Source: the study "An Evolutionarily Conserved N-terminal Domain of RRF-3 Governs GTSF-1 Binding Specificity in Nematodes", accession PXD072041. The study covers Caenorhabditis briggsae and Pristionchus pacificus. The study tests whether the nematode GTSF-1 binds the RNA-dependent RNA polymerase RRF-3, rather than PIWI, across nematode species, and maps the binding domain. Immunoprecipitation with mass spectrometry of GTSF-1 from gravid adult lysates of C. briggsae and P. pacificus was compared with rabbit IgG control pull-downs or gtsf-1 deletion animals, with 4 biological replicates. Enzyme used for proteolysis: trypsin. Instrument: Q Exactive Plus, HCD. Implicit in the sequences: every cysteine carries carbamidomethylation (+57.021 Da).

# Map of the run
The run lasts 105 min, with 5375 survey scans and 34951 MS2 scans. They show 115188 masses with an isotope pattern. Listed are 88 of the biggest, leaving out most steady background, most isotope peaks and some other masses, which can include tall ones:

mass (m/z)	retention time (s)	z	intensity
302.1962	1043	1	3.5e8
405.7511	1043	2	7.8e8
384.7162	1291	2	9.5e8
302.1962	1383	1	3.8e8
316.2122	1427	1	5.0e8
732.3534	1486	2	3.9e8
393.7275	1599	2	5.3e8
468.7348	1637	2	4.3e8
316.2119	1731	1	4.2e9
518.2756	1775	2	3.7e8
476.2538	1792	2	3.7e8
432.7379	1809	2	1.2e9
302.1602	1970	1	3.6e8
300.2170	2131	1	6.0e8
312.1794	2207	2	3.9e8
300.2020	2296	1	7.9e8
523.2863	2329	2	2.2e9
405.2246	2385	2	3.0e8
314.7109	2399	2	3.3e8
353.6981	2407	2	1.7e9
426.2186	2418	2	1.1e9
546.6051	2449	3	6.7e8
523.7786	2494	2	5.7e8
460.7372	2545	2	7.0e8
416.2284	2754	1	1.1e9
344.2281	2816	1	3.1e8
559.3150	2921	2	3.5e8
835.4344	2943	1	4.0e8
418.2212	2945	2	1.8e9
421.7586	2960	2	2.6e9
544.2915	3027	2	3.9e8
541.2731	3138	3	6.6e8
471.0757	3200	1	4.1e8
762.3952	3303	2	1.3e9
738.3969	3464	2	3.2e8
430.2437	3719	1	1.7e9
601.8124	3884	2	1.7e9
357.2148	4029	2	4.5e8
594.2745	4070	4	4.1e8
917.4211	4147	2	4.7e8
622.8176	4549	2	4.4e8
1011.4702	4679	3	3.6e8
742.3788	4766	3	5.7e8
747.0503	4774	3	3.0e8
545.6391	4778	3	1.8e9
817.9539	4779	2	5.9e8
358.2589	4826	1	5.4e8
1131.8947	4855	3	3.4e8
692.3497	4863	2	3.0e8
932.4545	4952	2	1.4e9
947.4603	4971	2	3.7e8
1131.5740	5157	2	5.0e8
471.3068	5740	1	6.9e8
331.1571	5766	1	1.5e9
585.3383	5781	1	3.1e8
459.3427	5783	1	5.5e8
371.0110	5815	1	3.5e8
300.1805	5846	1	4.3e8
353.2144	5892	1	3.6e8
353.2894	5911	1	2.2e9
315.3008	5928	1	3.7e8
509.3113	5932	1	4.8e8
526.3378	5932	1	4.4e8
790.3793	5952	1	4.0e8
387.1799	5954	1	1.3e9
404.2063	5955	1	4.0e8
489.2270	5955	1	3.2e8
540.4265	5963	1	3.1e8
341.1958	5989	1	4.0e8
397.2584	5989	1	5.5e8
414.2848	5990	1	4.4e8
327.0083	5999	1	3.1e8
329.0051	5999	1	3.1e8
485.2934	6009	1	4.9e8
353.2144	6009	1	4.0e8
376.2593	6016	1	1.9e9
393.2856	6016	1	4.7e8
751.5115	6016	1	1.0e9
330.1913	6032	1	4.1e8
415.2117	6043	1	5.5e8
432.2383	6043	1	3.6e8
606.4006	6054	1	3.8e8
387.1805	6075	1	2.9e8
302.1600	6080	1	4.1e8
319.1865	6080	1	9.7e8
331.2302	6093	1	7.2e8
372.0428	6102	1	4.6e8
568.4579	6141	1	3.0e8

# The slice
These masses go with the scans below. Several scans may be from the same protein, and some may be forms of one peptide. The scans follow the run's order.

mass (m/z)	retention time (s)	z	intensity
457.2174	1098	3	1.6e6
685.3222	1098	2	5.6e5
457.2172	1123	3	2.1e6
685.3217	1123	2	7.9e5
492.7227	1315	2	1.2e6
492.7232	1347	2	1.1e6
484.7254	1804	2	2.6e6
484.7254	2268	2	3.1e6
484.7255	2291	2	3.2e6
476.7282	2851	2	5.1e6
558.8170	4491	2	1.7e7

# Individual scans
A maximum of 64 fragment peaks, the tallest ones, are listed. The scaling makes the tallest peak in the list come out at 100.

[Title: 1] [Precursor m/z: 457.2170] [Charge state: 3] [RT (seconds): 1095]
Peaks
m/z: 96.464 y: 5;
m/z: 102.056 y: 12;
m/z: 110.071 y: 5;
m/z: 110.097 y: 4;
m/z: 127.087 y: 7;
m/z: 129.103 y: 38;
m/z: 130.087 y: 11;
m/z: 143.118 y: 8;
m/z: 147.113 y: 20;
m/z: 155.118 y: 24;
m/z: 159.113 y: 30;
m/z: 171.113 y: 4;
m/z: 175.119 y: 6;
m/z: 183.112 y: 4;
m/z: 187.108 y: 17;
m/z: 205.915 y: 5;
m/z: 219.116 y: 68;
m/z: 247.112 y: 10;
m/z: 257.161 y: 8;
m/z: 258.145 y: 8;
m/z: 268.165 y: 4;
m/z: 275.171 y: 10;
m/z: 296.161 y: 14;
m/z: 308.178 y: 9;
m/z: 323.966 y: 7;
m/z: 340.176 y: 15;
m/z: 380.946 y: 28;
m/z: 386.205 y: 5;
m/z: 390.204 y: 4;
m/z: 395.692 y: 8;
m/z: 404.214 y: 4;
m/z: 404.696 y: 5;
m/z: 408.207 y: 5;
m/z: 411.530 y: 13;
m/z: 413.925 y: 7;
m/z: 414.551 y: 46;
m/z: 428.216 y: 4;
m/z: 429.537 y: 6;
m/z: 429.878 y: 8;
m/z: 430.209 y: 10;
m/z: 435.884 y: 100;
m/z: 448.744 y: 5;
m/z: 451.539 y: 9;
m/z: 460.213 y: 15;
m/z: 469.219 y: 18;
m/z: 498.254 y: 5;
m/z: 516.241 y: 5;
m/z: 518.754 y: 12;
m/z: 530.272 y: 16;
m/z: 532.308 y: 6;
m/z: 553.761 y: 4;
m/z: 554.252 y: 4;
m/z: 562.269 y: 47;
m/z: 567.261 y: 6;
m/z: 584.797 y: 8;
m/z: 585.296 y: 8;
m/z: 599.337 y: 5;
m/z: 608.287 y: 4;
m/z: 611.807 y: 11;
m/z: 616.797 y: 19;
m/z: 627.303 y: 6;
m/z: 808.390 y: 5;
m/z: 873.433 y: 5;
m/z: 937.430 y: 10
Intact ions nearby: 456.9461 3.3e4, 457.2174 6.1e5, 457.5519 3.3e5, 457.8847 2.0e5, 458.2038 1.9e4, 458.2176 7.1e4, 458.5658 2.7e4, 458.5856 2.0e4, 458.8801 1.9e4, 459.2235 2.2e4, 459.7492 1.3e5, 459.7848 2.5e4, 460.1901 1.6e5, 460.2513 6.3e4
Interpreted peaks: 147.113 is y1+ +K; 275.171 is y2+ +Q; 404.214 is y3+ +E; 532.308 is y4+ +K; 340.176 is y5++ +M[Oxidation]; 808.390 is y6+ +E; 404.696 is y6++; 937.430 is y7+ +E; 469.219 is y7++; 518.754 is y8++ +V; 562.269 is y9++ +S; 611.807 is y10++ +V; 408.207 is y10+++; 247.112 is b2+ +M[Oxidation]V; 129.103 is y1-H2O+; 130.087 is y1-NH3+; 257.161 is y2-H2O+; 258.145 is y2-NH3+; 386.205 is y3-H2O+; 308.178 is y5-CH4SO++; 395.692 is y6-H2O++; 873.433 is y7-CH4SO+; 460.213 is y7-H2O++; 530.272 is y9-CH4SO++; 553.761 is y9-NH3++; 183.112 is b2-CH4SO+; 498.254 is b5-CH4SO+; 627.303 is b6-CH4SO+; 219.116 is a2+; 435.884 is precursor-CH4SO+++; 451.539 is precursor-NH3+++; 102.056 is immonium E
Match: M[Oxidation]VSVEEM[Oxidation]KEQK
ID confidence: high, 99%
Next best: none close
Protein: Uncharacterized protein (WBGene00277695, A0A2A6BJQ7, Pristionchus pacificus)

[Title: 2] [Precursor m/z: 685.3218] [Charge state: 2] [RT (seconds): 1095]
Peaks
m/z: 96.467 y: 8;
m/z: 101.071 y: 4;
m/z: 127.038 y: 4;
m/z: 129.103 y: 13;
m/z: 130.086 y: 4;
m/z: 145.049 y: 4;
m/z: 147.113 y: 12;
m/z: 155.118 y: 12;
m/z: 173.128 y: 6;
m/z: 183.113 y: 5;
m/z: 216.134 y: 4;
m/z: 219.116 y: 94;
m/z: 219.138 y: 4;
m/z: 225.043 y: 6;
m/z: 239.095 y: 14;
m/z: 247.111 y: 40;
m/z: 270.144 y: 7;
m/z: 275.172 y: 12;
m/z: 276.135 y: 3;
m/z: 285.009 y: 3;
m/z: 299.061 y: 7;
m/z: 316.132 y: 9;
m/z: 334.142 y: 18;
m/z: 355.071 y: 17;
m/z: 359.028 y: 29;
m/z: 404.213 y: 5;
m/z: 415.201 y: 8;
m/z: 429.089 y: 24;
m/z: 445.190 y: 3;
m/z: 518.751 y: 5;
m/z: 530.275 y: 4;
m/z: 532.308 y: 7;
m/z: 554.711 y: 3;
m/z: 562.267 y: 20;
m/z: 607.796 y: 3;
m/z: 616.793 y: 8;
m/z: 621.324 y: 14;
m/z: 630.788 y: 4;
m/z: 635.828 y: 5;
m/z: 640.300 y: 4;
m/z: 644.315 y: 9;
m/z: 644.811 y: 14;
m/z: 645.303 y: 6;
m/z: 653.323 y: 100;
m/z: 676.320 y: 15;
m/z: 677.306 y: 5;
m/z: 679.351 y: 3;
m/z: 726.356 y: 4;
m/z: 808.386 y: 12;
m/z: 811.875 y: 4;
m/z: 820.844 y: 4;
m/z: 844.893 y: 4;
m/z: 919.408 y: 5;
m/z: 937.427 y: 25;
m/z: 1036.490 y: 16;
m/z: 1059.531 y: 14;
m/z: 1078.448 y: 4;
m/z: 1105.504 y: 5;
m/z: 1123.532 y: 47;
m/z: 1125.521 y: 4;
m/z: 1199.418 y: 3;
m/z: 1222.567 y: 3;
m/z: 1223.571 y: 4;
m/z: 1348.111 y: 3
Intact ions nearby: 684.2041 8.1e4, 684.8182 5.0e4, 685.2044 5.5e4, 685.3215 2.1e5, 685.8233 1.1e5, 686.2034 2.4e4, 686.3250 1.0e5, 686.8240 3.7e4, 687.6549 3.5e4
Same neutral mass as scan 1, in a different charge state and at about the same time. Recurring here: that scan's y1+, y2+, y3+, y4+, y6+, y7+, y8++ and y9++.
Interpreted peaks: 147.113 is y1+ +K; 275.172 is y2+ +Q; 404.213 is y3+ +E; 532.308 is y4+ +K; 808.386 is y6+ +EM[Oxidation]; 937.427 is y7+ +E; 1036.490 is y8+ +V; 518.751 is y8++; 1123.532 is y9+ +S; 562.267 is y9++; 247.111 is b2+ +M[Oxidation]V; 334.142 is b3+ +S; 129.103 is y1-H2O+; 130.086 is y1-NH3+; 919.408 is y7-H2O+; 1059.531 is y9-CH4SO+; 183.113 is b2-CH4SO+; 270.144 is b3-CH4SO+; 316.132 is b3-H2O+; 415.201 is b4-H2O+; 1078.448 is b9-NH3+; 219.116 is a2+; 653.323 is precursor-CH4SO++; 676.320 is precursor-H2O++; 276.135 is internal-M[Oxidation]K; 445.190 is internal-SVEE; 101.071 is immonium Q
Match: M[Oxidation]VSVEEM[Oxidation]KEQK
ID confidence: high, 99%
Next best: none close
Protein: Uncharacterized protein (WBGene00277695, A0A2A6BJQ7, Pristionchus pacificus)

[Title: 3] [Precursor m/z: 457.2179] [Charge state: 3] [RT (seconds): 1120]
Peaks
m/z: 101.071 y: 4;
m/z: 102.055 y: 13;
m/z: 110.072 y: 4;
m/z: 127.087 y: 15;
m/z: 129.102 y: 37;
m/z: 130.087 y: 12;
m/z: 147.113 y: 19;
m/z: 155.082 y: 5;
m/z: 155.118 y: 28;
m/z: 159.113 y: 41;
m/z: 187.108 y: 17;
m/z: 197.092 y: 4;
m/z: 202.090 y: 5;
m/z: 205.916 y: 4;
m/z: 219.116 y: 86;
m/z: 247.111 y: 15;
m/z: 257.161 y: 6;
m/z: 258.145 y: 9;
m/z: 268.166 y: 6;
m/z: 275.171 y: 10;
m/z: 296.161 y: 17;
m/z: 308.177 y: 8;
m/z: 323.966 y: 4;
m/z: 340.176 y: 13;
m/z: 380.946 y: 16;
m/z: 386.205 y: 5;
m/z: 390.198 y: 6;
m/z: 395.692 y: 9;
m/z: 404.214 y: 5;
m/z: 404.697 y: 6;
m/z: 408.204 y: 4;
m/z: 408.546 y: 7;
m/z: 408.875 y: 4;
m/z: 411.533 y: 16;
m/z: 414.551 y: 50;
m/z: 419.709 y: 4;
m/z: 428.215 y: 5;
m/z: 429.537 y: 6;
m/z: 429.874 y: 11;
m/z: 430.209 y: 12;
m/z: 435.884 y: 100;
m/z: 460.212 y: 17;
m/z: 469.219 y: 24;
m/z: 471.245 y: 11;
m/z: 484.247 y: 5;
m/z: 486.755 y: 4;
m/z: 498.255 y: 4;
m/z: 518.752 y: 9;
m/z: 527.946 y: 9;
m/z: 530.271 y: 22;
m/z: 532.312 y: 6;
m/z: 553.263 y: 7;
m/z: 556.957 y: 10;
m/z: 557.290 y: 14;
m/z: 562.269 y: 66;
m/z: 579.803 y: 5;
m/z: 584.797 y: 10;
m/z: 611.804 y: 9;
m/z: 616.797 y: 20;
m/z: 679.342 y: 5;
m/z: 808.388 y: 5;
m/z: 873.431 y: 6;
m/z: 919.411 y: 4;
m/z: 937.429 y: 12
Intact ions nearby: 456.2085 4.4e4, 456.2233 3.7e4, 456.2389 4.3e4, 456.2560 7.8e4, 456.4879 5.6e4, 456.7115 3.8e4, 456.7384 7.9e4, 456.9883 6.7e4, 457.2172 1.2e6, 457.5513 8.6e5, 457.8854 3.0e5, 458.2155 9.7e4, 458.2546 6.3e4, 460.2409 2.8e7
The same precursor as scan 1 and at about the same time. Recurring here: that scan's y6+, y6++, y7+, y7++, y8++, y9++, y10++ and y10+++.
Interpreted peaks: 147.113 is y1+ +K; 275.171 is y2+ +Q; 404.214 is y3+ +E; 532.312 is y4+ +K; 679.342 is y5+ +M[Oxidation]; 340.176 is y5++; 808.388 is y6+ +E; 404.697 is y6++; 937.429 is y7+ +E; 469.219 is y7++; 518.752 is y8++ +V; 562.269 is y9++ +S; 611.804 is y10++ +V; 408.204 is y10+++; 247.111 is b2+ +M[Oxidation]V; 129.102 is y1-H2O+; 130.087 is y1-NH3+; 257.161 is y2-H2O+; 258.145 is y2-NH3+; 386.205 is y3-H2O+; 308.177 is y5-CH4SO++; 395.692 is y6-H2O++; 873.431 is y7-CH4SO+; 919.411 is y7-H2O+; 460.212 is y7-H2O++; 486.755 is y8-CH4SO++; 530.271 is y9-CH4SO++; 553.263 is y9-H2O++; 579.803 is y10-CH4SO++; 498.255 is b5-CH4SO+; 219.116 is a2+; 435.884 is precursor-CH4SO+++; 101.071 is immonium Q; 102.055 is immonium E
Match: M[Oxidation]VSVEEM[Oxidation]KEQK
ID confidence: high, 99%
Next best: none close
Protein: Uncharacterized protein (WBGene00277695, A0A2A6BJQ7, Pristionchus pacificus)

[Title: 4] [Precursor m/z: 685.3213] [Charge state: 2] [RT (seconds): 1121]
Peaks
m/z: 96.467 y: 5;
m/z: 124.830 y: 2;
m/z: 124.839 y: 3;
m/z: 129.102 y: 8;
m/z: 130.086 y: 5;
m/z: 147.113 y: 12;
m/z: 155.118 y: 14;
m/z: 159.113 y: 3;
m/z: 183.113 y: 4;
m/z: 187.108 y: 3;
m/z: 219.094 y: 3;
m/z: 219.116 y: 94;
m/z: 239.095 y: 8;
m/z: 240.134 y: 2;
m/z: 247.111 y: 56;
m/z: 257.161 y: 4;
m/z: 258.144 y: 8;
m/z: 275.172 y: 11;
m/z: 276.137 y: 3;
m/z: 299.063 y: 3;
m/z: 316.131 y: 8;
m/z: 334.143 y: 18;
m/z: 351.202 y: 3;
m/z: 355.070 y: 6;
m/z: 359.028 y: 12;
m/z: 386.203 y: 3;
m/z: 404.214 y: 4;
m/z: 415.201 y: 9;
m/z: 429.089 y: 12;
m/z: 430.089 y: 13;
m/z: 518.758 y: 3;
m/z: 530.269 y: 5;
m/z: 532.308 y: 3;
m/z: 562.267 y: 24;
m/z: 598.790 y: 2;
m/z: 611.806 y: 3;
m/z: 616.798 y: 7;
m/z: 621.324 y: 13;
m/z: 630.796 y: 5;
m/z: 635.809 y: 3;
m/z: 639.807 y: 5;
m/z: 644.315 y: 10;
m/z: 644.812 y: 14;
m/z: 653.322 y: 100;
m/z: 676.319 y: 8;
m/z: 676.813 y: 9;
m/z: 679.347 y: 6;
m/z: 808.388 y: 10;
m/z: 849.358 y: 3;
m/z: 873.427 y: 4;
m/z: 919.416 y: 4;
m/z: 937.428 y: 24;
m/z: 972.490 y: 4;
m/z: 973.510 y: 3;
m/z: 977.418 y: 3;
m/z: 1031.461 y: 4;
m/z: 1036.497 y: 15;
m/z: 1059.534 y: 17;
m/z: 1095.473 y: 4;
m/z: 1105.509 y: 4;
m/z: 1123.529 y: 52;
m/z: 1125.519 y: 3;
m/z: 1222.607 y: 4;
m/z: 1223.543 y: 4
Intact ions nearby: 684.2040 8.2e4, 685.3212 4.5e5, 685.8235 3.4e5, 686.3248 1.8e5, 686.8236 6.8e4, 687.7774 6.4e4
The same precursor as scan 2 and at about the same time. Recurring here: that scan's y3+, y4+, y6+, y7+, y8+, y8++, y9+ and y9++.
Interpreted peaks: 147.113 is y1+ +K; 275.172 is y2+ +Q; 404.214 is y3+ +E; 532.308 is y4+ +K; 679.347 is y5+ +M[Oxidation]; 808.388 is y6+ +E; 937.428 is y7+ +E; 1036.497 is y8+ +V; 518.758 is y8++; 1123.529 is y9+ +S; 562.267 is y9++; 1222.607 is y10+ +V; 611.806 is y10++; 247.111 is b2+ +M[Oxidation]V; 334.143 is b3+ +S; 1095.473 is b9+; 1223.543 is b10+ +Q; 129.102 is y1-H2O+; 130.086 is y1-NH3+; 257.161 is y2-H2O+; 258.144 is y2-NH3+; 386.203 is y3-H2O+; 873.427 is y7-CH4SO+; 919.416 is y7-H2O+; 1059.534 is y9-CH4SO+; 1105.509 is y9-H2O+; 530.269 is y9-CH4SO++; 183.113 is b2-CH4SO+; 316.131 is b3-H2O+; 415.201 is b4-H2O+; 219.116 is a2+; 653.322 is precursor-CH4SO++; 676.319 is precursor-H2O++; 676.813 is precursor-NH3++; 159.113 is internal-VS-CO; 187.108 is internal-VS; 276.137 is internal-M[Oxidation]K
Match: M[Oxidation]VSVEEM[Oxidation]KEQK
ID confidence: high, 99%
Next best: none close
Protein: Uncharacterized protein (WBGene00277695, A0A2A6BJQ7, Pristionchus pacificus)

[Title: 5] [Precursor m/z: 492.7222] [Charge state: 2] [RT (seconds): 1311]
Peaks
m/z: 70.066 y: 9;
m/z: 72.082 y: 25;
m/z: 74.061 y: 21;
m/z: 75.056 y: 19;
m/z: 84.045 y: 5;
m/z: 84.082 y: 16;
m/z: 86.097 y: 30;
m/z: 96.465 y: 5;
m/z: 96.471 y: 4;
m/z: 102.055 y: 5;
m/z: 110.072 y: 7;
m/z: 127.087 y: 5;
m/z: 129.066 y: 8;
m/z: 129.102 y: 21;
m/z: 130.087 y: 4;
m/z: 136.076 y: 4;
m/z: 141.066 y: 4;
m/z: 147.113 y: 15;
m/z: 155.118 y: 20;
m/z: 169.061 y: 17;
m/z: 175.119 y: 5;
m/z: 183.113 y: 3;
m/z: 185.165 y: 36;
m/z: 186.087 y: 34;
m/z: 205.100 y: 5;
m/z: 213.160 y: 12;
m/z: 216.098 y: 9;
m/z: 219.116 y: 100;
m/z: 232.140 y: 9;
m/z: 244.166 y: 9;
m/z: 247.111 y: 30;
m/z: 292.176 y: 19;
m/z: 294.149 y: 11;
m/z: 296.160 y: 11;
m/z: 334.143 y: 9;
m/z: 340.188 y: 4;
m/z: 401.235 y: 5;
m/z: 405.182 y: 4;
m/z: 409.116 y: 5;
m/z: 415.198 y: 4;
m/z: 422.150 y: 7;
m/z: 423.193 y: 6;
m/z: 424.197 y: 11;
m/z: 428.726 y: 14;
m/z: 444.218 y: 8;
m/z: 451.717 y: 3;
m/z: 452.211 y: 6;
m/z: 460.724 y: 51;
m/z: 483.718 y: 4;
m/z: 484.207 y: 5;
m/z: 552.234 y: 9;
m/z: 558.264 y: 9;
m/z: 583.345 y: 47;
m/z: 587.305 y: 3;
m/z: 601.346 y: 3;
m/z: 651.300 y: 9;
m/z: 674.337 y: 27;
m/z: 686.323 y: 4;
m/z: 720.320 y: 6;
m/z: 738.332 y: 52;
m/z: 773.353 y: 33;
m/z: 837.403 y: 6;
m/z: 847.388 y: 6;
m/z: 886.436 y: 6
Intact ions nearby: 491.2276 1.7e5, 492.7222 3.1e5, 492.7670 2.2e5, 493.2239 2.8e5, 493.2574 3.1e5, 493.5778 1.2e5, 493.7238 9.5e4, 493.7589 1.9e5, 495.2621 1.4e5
Compared with scan 4, the neutral mass is about 385.20 Da lighter. Recurring here: that scan's b2+, b3+ and y1+. Shifted by that mass: scan 4's y5+ to 294.149 (y2+ here), y6+ to 423.193 (y3+ here), y7+ to 552.234 (y4+ here), y8+ to 651.300 (y5+ here), y9+ to 738.332 (y6+ here).
Interpreted peaks: 147.113 is y1+ +K; 294.149 is y2+ +M[Oxidation]; 423.193 is y3+ +E; 552.234 is y4+ +E; 651.300 is y5+ +V; 738.332 is y6+ +S; 837.403 is y7+ +V; 247.111 is b2+ +M[Oxidation]V; 334.143 is b3+ +S; 129.102 is y1-H2O+; 130.087 is y1-NH3+; 405.182 is y3-H2O+; 587.305 is y5-CH4SO+; 674.337 is y6-CH4SO+; 720.320 is y6-H2O+; 183.113 is b2-CH4SO+; 415.198 is b4-H2O+; 219.116 is a2+; 460.724 is precursor-CH4SO++; 483.718 is precursor-H2O++; 484.207 is precursor-NH3++; 72.082 is immonium V; 84.045 is immonium E-H2O; 84.082 is immonium K-NH3; 102.055 is immonium E
Match: M[Oxidation]VSVEEM[Oxidation]K
ID confidence: high, 99%
Next best: none close
Protein: Uncharacterized protein (WBGene00277695, A0A2A6BJQ7, Pristionchus pacificus)

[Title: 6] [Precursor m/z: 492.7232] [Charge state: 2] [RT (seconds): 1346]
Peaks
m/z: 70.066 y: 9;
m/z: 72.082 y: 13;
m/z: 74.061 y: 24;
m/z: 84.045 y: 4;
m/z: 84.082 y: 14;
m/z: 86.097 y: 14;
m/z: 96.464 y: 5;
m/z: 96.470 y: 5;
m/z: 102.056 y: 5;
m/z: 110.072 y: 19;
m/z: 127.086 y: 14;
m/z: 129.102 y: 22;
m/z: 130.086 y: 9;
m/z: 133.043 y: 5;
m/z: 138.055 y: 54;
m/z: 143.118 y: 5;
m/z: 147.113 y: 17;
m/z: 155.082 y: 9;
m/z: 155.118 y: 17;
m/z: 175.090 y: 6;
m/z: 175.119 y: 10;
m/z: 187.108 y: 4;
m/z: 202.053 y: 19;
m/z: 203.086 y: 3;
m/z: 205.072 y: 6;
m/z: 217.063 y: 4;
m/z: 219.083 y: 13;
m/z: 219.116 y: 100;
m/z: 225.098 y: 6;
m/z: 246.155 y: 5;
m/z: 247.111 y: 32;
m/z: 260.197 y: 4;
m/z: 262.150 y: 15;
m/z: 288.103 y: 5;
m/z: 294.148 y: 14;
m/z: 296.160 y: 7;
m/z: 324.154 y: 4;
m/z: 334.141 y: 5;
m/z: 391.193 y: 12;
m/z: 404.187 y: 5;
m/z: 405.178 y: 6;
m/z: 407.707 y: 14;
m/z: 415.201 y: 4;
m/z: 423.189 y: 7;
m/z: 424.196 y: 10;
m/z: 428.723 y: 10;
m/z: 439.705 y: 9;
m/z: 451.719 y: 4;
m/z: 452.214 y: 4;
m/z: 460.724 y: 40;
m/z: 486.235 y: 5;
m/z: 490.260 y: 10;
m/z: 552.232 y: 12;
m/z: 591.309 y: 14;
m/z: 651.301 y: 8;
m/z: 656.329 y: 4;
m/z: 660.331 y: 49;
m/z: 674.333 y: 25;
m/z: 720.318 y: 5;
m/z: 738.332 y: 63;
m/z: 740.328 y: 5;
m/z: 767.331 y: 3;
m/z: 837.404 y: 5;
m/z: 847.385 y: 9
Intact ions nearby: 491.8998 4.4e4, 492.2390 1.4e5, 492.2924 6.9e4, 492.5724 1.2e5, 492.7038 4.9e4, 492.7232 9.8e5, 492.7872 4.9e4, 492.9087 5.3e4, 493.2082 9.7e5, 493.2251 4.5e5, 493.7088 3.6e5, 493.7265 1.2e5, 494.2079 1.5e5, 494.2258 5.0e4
Same precursor as scan 5. Recurring here: that scan's b3+, y1+, y2+, y3+, y4+, y5+, y6+ and y7+.
Interpreted peaks: 147.113 is y1+ +K; 294.148 is y2+ +M[Oxidation]; 423.189 is y3+ +E; 552.232 is y4+ +E; 651.301 is y5+ +V; 738.332 is y6+ +S; 837.404 is y7+ +V; 247.111 is b2+ +M[Oxidation]V; 334.141 is b3+ +S; 129.102 is y1-H2O+; 130.086 is y1-NH3+; 405.178 is y3-H2O+; 674.333 is y6-CH4SO+; 720.318 is y6-H2O+; 415.201 is b4-H2O+; 219.116 is a2+; 460.724 is precursor-CH4SO++; 72.082 is immonium V; 84.045 is immonium E-H2O; 84.082 is immonium K-NH3; 102.056 is immonium E
Match: M[Oxidation]VSVEEM[Oxidation]K
ID confidence: high, 99%
Next best: none close
Protein: Uncharacterized protein (WBGene00277695, A0A2A6BJQ7, Pristionchus pacificus)

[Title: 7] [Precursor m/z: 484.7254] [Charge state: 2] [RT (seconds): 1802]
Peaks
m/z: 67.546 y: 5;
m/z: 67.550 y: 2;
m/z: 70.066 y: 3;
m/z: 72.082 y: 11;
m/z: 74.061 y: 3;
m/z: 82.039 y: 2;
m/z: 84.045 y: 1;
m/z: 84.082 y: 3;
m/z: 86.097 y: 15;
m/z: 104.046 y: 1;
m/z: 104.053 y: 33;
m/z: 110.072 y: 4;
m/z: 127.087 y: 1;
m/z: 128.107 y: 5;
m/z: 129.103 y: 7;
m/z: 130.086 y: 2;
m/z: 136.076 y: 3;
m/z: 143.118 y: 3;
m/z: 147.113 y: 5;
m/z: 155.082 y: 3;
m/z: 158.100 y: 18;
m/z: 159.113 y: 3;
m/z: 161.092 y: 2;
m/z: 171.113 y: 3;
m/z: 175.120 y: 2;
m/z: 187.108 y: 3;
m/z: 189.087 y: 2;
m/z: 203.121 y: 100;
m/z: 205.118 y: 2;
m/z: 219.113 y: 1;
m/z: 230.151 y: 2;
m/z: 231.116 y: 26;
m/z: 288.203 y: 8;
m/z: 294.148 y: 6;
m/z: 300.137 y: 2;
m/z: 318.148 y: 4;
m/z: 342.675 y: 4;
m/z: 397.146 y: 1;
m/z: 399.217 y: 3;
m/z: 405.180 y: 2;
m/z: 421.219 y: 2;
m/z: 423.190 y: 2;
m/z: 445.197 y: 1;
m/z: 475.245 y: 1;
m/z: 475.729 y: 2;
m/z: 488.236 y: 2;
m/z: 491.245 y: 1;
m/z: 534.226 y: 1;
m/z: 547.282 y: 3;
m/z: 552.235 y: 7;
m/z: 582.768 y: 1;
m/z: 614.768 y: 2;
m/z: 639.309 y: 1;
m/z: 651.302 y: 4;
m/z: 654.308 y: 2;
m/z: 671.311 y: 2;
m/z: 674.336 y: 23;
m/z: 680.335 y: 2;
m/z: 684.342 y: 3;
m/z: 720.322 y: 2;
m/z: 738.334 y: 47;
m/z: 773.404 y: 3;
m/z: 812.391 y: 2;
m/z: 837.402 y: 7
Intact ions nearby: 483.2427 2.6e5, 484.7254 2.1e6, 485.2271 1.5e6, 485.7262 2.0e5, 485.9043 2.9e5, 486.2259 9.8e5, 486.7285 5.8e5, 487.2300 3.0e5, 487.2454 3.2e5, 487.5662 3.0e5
Against scan 5, the neutral mass is about 15.99 Da lighter. Shared peaks include scan 5's y1+, y2+, y3+, y4+, y5+, y6+ and y7+. Shifted by that mass: scan 5's b2+ to 231.116, b3+ to 318.148.
Interpreted peaks: 147.113 is y1+ +K; 294.148 is y2+ +M[Oxidation]; 423.190 is y3+ +E; 552.235 is y4+ +E; 651.302 is y5+ +V; 738.334 is y6+ +S; 837.402 is y7+ +V; 231.116 is b2+ +MV; 318.148 is b3+ +S; 129.103 is y1-H2O+; 130.086 is y1-NH3+; 230.151 is y2-CH4SO+; 405.180 is y3-H2O+; 488.236 is y4-CH4SO+; 534.226 is y4-H2O+; 674.336 is y6-CH4SO+; 720.322 is y6-H2O+; 773.404 is y7-CH4SO+; 300.137 is b3-H2O+; 203.121 is a2+; 159.113 is internal-VS-CO; 187.108 is internal-VS; 72.082 is immonium V; 84.045 is immonium E-H2O; 84.082 is immonium K-NH3; 104.053 is immonium M
Match: MVSVEEM[Oxidation]K
ID confidence: high, 99%
Next best: none close
Protein: Uncharacterized protein (WBGene00277695, A0A2A6BJQ7, Pristionchus pacificus)

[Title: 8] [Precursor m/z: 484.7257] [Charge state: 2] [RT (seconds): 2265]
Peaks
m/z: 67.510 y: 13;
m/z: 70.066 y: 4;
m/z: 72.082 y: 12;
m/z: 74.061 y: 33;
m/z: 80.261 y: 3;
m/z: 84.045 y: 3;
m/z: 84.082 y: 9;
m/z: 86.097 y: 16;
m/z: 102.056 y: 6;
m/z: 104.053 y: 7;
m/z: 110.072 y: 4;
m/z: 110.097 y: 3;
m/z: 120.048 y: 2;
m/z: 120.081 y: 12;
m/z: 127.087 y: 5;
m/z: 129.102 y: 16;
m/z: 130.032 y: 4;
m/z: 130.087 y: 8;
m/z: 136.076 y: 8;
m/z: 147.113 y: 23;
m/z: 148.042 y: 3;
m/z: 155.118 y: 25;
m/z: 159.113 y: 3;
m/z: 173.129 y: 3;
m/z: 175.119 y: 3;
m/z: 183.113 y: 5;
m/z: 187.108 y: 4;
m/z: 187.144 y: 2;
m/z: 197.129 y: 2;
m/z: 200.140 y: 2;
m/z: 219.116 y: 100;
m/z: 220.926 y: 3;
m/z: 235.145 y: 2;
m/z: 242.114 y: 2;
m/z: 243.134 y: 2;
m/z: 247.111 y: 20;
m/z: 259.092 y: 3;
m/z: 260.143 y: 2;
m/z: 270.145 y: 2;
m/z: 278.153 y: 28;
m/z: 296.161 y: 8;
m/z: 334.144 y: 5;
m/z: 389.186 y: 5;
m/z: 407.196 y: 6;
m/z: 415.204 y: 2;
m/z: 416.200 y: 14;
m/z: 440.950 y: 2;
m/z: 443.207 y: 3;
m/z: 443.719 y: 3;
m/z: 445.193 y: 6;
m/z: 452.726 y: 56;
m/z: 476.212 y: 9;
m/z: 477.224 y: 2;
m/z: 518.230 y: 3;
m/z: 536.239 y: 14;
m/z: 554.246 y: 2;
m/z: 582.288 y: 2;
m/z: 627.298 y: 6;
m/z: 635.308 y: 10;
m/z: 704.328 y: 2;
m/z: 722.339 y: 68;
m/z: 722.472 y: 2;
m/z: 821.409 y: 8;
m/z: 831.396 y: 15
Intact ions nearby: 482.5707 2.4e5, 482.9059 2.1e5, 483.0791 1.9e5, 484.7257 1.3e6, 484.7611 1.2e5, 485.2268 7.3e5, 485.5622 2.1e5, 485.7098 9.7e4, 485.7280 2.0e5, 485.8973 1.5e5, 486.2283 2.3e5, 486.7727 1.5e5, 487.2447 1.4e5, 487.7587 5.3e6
Against scan 5, this peptide measures about 15.99 Da lighter. Recurring here: scan 5's b2+, b3+ and y1+. Moved by the same mass: that scan's y2+ to 278.153, y3+ to 407.196, y4+ to 536.239, y5+ to 635.308, y6+ to 722.339.
Interpreted peaks: 147.113 is y1+ +K; 278.153 is y2+ +M; 407.196 is y3+ +E; 536.239 is y4+ +E; 635.308 is y5+ +V; 722.339 is y6+ +S; 821.409 is y7+ +V; 247.111 is b2+ +M[Oxidation]V; 334.144 is b3+ +S; 129.102 is y1-H2O+; 130.087 is y1-NH3+; 260.143 is y2-H2O+; 389.186 is y3-H2O+; 518.230 is y4-H2O+; 704.328 is y6-H2O+; 183.113 is b2-CH4SO+; 270.145 is b3-CH4SO+; 415.204 is b4-H2O+; 627.298 is b6-CH4SO+; 120.048 is a1+; 219.116 is a2+; 452.726 is precursor-CH4SO++; 476.212 is precursor-NH3++; 159.113 is internal-VS-CO; 187.108 is internal-VS; 259.092 is internal-EE; 445.193 is internal-SVEE; 72.082 is immonium V; 84.045 is immonium E-H2O; 84.082 is immonium K-NH3; 102.056 is immonium E; 104.053 is immonium M
Match: M[Oxidation]VSVEEMK
ID confidence: high, 99%
Next best: none close
Protein: Uncharacterized protein (WBGene00277695, A0A2A6BJQ7, Pristionchus pacificus)

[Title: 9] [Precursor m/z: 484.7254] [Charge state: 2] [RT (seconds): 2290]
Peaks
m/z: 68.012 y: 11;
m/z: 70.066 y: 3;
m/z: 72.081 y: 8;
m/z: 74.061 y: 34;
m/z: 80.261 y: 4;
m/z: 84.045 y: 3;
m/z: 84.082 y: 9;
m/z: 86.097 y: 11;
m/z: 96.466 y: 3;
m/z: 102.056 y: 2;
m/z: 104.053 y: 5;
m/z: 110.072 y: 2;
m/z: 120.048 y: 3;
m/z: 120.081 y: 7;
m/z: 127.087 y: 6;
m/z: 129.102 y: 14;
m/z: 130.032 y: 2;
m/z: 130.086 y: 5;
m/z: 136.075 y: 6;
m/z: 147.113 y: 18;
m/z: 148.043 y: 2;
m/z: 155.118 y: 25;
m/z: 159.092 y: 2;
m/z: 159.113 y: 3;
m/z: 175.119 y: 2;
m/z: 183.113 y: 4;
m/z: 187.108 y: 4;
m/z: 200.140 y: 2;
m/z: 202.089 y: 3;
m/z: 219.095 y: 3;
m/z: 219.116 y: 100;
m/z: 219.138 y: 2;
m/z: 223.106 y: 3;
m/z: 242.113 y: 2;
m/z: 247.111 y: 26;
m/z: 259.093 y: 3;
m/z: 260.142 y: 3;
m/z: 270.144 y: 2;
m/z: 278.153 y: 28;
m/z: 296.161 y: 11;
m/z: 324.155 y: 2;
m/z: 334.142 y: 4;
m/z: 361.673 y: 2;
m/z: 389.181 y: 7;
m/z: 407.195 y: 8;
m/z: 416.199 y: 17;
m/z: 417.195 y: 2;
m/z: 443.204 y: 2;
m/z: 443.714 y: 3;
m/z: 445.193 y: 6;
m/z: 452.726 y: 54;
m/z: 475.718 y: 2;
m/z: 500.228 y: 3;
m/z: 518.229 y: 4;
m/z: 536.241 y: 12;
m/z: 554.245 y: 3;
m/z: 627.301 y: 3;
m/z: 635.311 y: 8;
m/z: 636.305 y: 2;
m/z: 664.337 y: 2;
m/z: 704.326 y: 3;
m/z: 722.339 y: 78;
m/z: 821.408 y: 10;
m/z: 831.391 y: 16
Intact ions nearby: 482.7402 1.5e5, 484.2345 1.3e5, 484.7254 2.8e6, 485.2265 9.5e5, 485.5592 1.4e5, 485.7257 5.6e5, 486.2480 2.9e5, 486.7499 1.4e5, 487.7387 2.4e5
Same precursor as scan 8 and at about the same time. Shared peaks include that scan's b3+, y1+, y2+, y3+, y4+, y5+, y6+ and y7+.
Interpreted peaks: 147.113 is y1+ +K; 278.153 is y2+ +M; 407.195 is y3+ +E; 536.241 is y4+ +E; 635.311 is y5+ +V; 722.339 is y6+ +S; 361.673 is y6++; 821.408 is y7+ +V; 247.111 is b2+ +M[Oxidation]V; 334.142 is b3+ +S; 129.102 is y1-H2O+; 130.086 is y1-NH3+; 260.142 is y2-H2O+; 389.181 is y3-H2O+; 518.229 is y4-H2O+; 704.326 is y6-H2O+; 183.113 is b2-CH4SO+; 270.144 is b3-CH4SO+; 627.301 is b6-CH4SO+; 120.048 is a1+; 219.116 is a2+; 452.726 is precursor-CH4SO++; 475.718 is precursor-H2O++; 159.113 is internal-VS-CO; 187.108 is internal-VS; 259.093 is internal-EE; 445.193 is internal-SVEE; 72.081 is immonium V; 84.045 is immonium E-H2O; 84.082 is immonium K-NH3; 102.056 is immonium E; 104.053 is immonium M
Match: M[Oxidation]VSVEEMK
ID confidence: high, 99%
Next best: none close
Protein: Uncharacterized protein (WBGene00277695, A0A2A6BJQ7, Pristionchus pacificus)

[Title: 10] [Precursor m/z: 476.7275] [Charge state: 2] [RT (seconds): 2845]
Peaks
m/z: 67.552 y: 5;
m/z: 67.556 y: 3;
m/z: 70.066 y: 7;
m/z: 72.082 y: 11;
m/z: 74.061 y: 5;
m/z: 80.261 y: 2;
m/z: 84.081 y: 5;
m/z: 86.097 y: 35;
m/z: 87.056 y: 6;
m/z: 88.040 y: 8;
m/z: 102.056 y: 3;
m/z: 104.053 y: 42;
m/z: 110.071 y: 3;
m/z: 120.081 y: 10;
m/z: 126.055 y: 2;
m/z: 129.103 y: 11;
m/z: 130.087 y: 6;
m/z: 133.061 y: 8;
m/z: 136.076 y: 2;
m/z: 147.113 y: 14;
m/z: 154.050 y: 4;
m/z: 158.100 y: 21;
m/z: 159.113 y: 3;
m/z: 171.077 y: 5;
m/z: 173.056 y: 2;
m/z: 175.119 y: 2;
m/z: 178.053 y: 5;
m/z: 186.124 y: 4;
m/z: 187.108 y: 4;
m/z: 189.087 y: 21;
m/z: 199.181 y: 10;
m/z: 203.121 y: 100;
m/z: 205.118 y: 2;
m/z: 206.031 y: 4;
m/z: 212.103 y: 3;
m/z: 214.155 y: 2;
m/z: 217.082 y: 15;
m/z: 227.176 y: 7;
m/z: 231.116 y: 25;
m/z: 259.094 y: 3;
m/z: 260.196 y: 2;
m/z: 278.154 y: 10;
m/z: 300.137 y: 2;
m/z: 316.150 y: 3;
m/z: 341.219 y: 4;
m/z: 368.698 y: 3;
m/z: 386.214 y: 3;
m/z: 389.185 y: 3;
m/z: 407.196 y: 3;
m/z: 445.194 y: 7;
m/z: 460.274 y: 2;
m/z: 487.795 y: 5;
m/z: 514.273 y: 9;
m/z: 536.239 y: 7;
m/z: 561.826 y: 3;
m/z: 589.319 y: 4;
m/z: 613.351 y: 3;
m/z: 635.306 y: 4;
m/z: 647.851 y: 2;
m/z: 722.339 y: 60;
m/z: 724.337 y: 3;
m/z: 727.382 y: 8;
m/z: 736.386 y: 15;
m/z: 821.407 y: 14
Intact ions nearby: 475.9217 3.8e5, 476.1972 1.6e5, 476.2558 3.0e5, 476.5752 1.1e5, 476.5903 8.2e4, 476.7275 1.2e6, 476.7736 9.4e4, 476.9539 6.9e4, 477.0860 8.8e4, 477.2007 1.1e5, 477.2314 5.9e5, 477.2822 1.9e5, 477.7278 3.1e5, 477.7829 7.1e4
Compared with scan 7, the neutral mass is about 16.00 Da lighter. The peaks in common include scan 7's b2+ and y1+. Moved by the same mass: that scan's y2+ to 278.154, y3+ to 407.196, y4+ to 536.239, y5+ to 635.306, y6+ to 722.339.
Interpreted peaks: 147.113 is y1+ +K; 278.154 is y2+ +M; 407.196 is y3+ +E; 536.239 is y4+ +E; 635.306 is y5+ +V; 722.339 is y6+ +S; 821.407 is y7+ +V; 231.116 is b2+ +MV; 129.103 is y1-H2O+; 130.087 is y1-NH3+; 389.185 is y3-H2O+; 300.137 is b3-H2O+; 203.121 is a2+; 159.113 is internal-VS-CO; 187.108 is internal-VS; 259.094 is internal-EE; 316.150 is internal-SVE; 445.194 is internal-SVEE; 72.082 is immonium V; 84.081 is immonium K-NH3; 102.056 is immonium E; 104.053 is immonium M
Match: MVSVEEMK
ID confidence: high, 99%
Next best: none close
Protein: Uncharacterized protein (WBGene00277695, A0A2A6BJQ7, Pristionchus pacificus)

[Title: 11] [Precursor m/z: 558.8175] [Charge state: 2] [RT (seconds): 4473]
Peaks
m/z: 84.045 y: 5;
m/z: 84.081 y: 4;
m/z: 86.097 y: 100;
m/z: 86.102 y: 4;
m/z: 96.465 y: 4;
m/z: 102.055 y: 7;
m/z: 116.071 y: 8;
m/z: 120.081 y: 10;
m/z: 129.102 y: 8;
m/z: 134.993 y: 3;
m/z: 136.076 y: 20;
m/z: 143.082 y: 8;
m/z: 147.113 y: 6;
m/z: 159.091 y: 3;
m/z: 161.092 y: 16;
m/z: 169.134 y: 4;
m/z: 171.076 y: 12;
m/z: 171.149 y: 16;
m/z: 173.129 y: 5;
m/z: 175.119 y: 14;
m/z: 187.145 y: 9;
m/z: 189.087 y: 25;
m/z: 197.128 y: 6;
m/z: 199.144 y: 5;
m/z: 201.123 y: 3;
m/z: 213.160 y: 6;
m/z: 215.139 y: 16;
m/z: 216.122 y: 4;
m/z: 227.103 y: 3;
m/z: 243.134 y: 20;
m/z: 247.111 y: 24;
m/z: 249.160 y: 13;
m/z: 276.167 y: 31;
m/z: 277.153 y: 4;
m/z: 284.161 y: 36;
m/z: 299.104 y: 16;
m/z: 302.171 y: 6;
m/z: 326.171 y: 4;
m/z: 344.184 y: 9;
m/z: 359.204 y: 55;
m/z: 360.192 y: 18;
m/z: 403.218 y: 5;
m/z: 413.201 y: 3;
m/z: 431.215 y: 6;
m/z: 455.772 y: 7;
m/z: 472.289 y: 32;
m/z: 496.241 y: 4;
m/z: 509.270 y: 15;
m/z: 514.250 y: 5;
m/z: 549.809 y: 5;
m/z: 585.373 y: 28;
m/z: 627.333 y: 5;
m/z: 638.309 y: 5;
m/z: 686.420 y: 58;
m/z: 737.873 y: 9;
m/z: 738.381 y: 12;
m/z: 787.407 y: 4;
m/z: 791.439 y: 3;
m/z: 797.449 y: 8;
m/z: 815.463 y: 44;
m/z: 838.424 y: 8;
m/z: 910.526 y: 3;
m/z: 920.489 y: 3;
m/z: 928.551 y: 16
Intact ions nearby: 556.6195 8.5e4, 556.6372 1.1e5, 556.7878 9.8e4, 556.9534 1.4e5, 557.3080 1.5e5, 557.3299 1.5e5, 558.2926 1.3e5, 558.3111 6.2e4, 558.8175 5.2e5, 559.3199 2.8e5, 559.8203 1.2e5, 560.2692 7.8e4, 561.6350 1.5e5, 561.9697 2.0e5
Interpreted peaks: 175.119 is y1+ +R; 359.204 is y3+ +PS; 472.289 is y4+ +L; 585.373 is y5+ +L; 686.420 is y6+ +T; 815.463 is y7+ +E; 928.551 is y8+ +L; 189.087 is b2+ +ST; 302.171 is b3+ +L; 431.215 is b4+ +E; 797.449 is y7-H2O+; 455.772 is y8-H2O++; 171.076 is b2-H2O+; 284.161 is b3-H2O+; 413.201 is b4-H2O+; 514.250 is b5-H2O+; 627.333 is b6-H2O+; 161.092 is a2+; 403.218 is a4+; 549.809 is precursor-H2O++; 187.145 is internal-TL-CO; 197.128 is internal-TL-H2O; 215.139 is internal-TL; 243.134 is internal-LE; 326.171 is internal-TLE-H2O; 344.184 is internal-TLE; 84.045 is immonium E-H2O; 86.097 is immonium L/I; 102.055 is immonium E
Match: STLETLLPSR
ID confidence: high, 99%
Next best: none close
Protein: Uncharacterized protein (WBGene00277695, A0A2A6BJQ7, Pristionchus pacificus)

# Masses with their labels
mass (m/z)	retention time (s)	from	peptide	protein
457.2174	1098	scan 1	M[Oxidation]VSVEEM[Oxidation]KEQK	Uncharacterized protein (A0A2A6BJQ7)
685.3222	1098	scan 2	M[Oxidation]VSVEEM[Oxidation]KEQK	Uncharacterized protein (A0A2A6BJQ7)
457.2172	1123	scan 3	M[Oxidation]VSVEEM[Oxidation]KEQK	Uncharacterized protein (A0A2A6BJQ7)
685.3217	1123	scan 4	M[Oxidation]VSVEEM[Oxidation]KEQK	Uncharacterized protein (A0A2A6BJQ7)
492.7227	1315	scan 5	M[Oxidation]VSVEEM[Oxidation]K	Uncharacterized protein (A0A2A6BJQ7)
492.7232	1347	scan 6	M[Oxidation]VSVEEM[Oxidation]K	Uncharacterized protein (A0A2A6BJQ7)
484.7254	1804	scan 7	MVSVEEM[Oxidation]K	Uncharacterized protein (A0A2A6BJQ7)
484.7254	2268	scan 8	M[Oxidation]VSVEEMK	Uncharacterized protein (A0A2A6BJQ7)
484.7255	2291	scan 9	M[Oxidation]VSVEEMK	Uncharacterized protein (A0A2A6BJQ7)
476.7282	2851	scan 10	MVSVEEMK	Uncharacterized protein (A0A2A6BJQ7)
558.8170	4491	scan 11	STLETLLPSR	Uncharacterized protein (A0A2A6BJQ7)

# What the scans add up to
- Scans 1, 2, 3, 4, 5, 6, 7, 8, 9, 10 and 11: 3 peptides of Uncharacterized protein (WBGene00277695, A0A2A6BJQ7, Pristionchus pacificus). These scans cover residues 1178-1198 of its 1660 residues.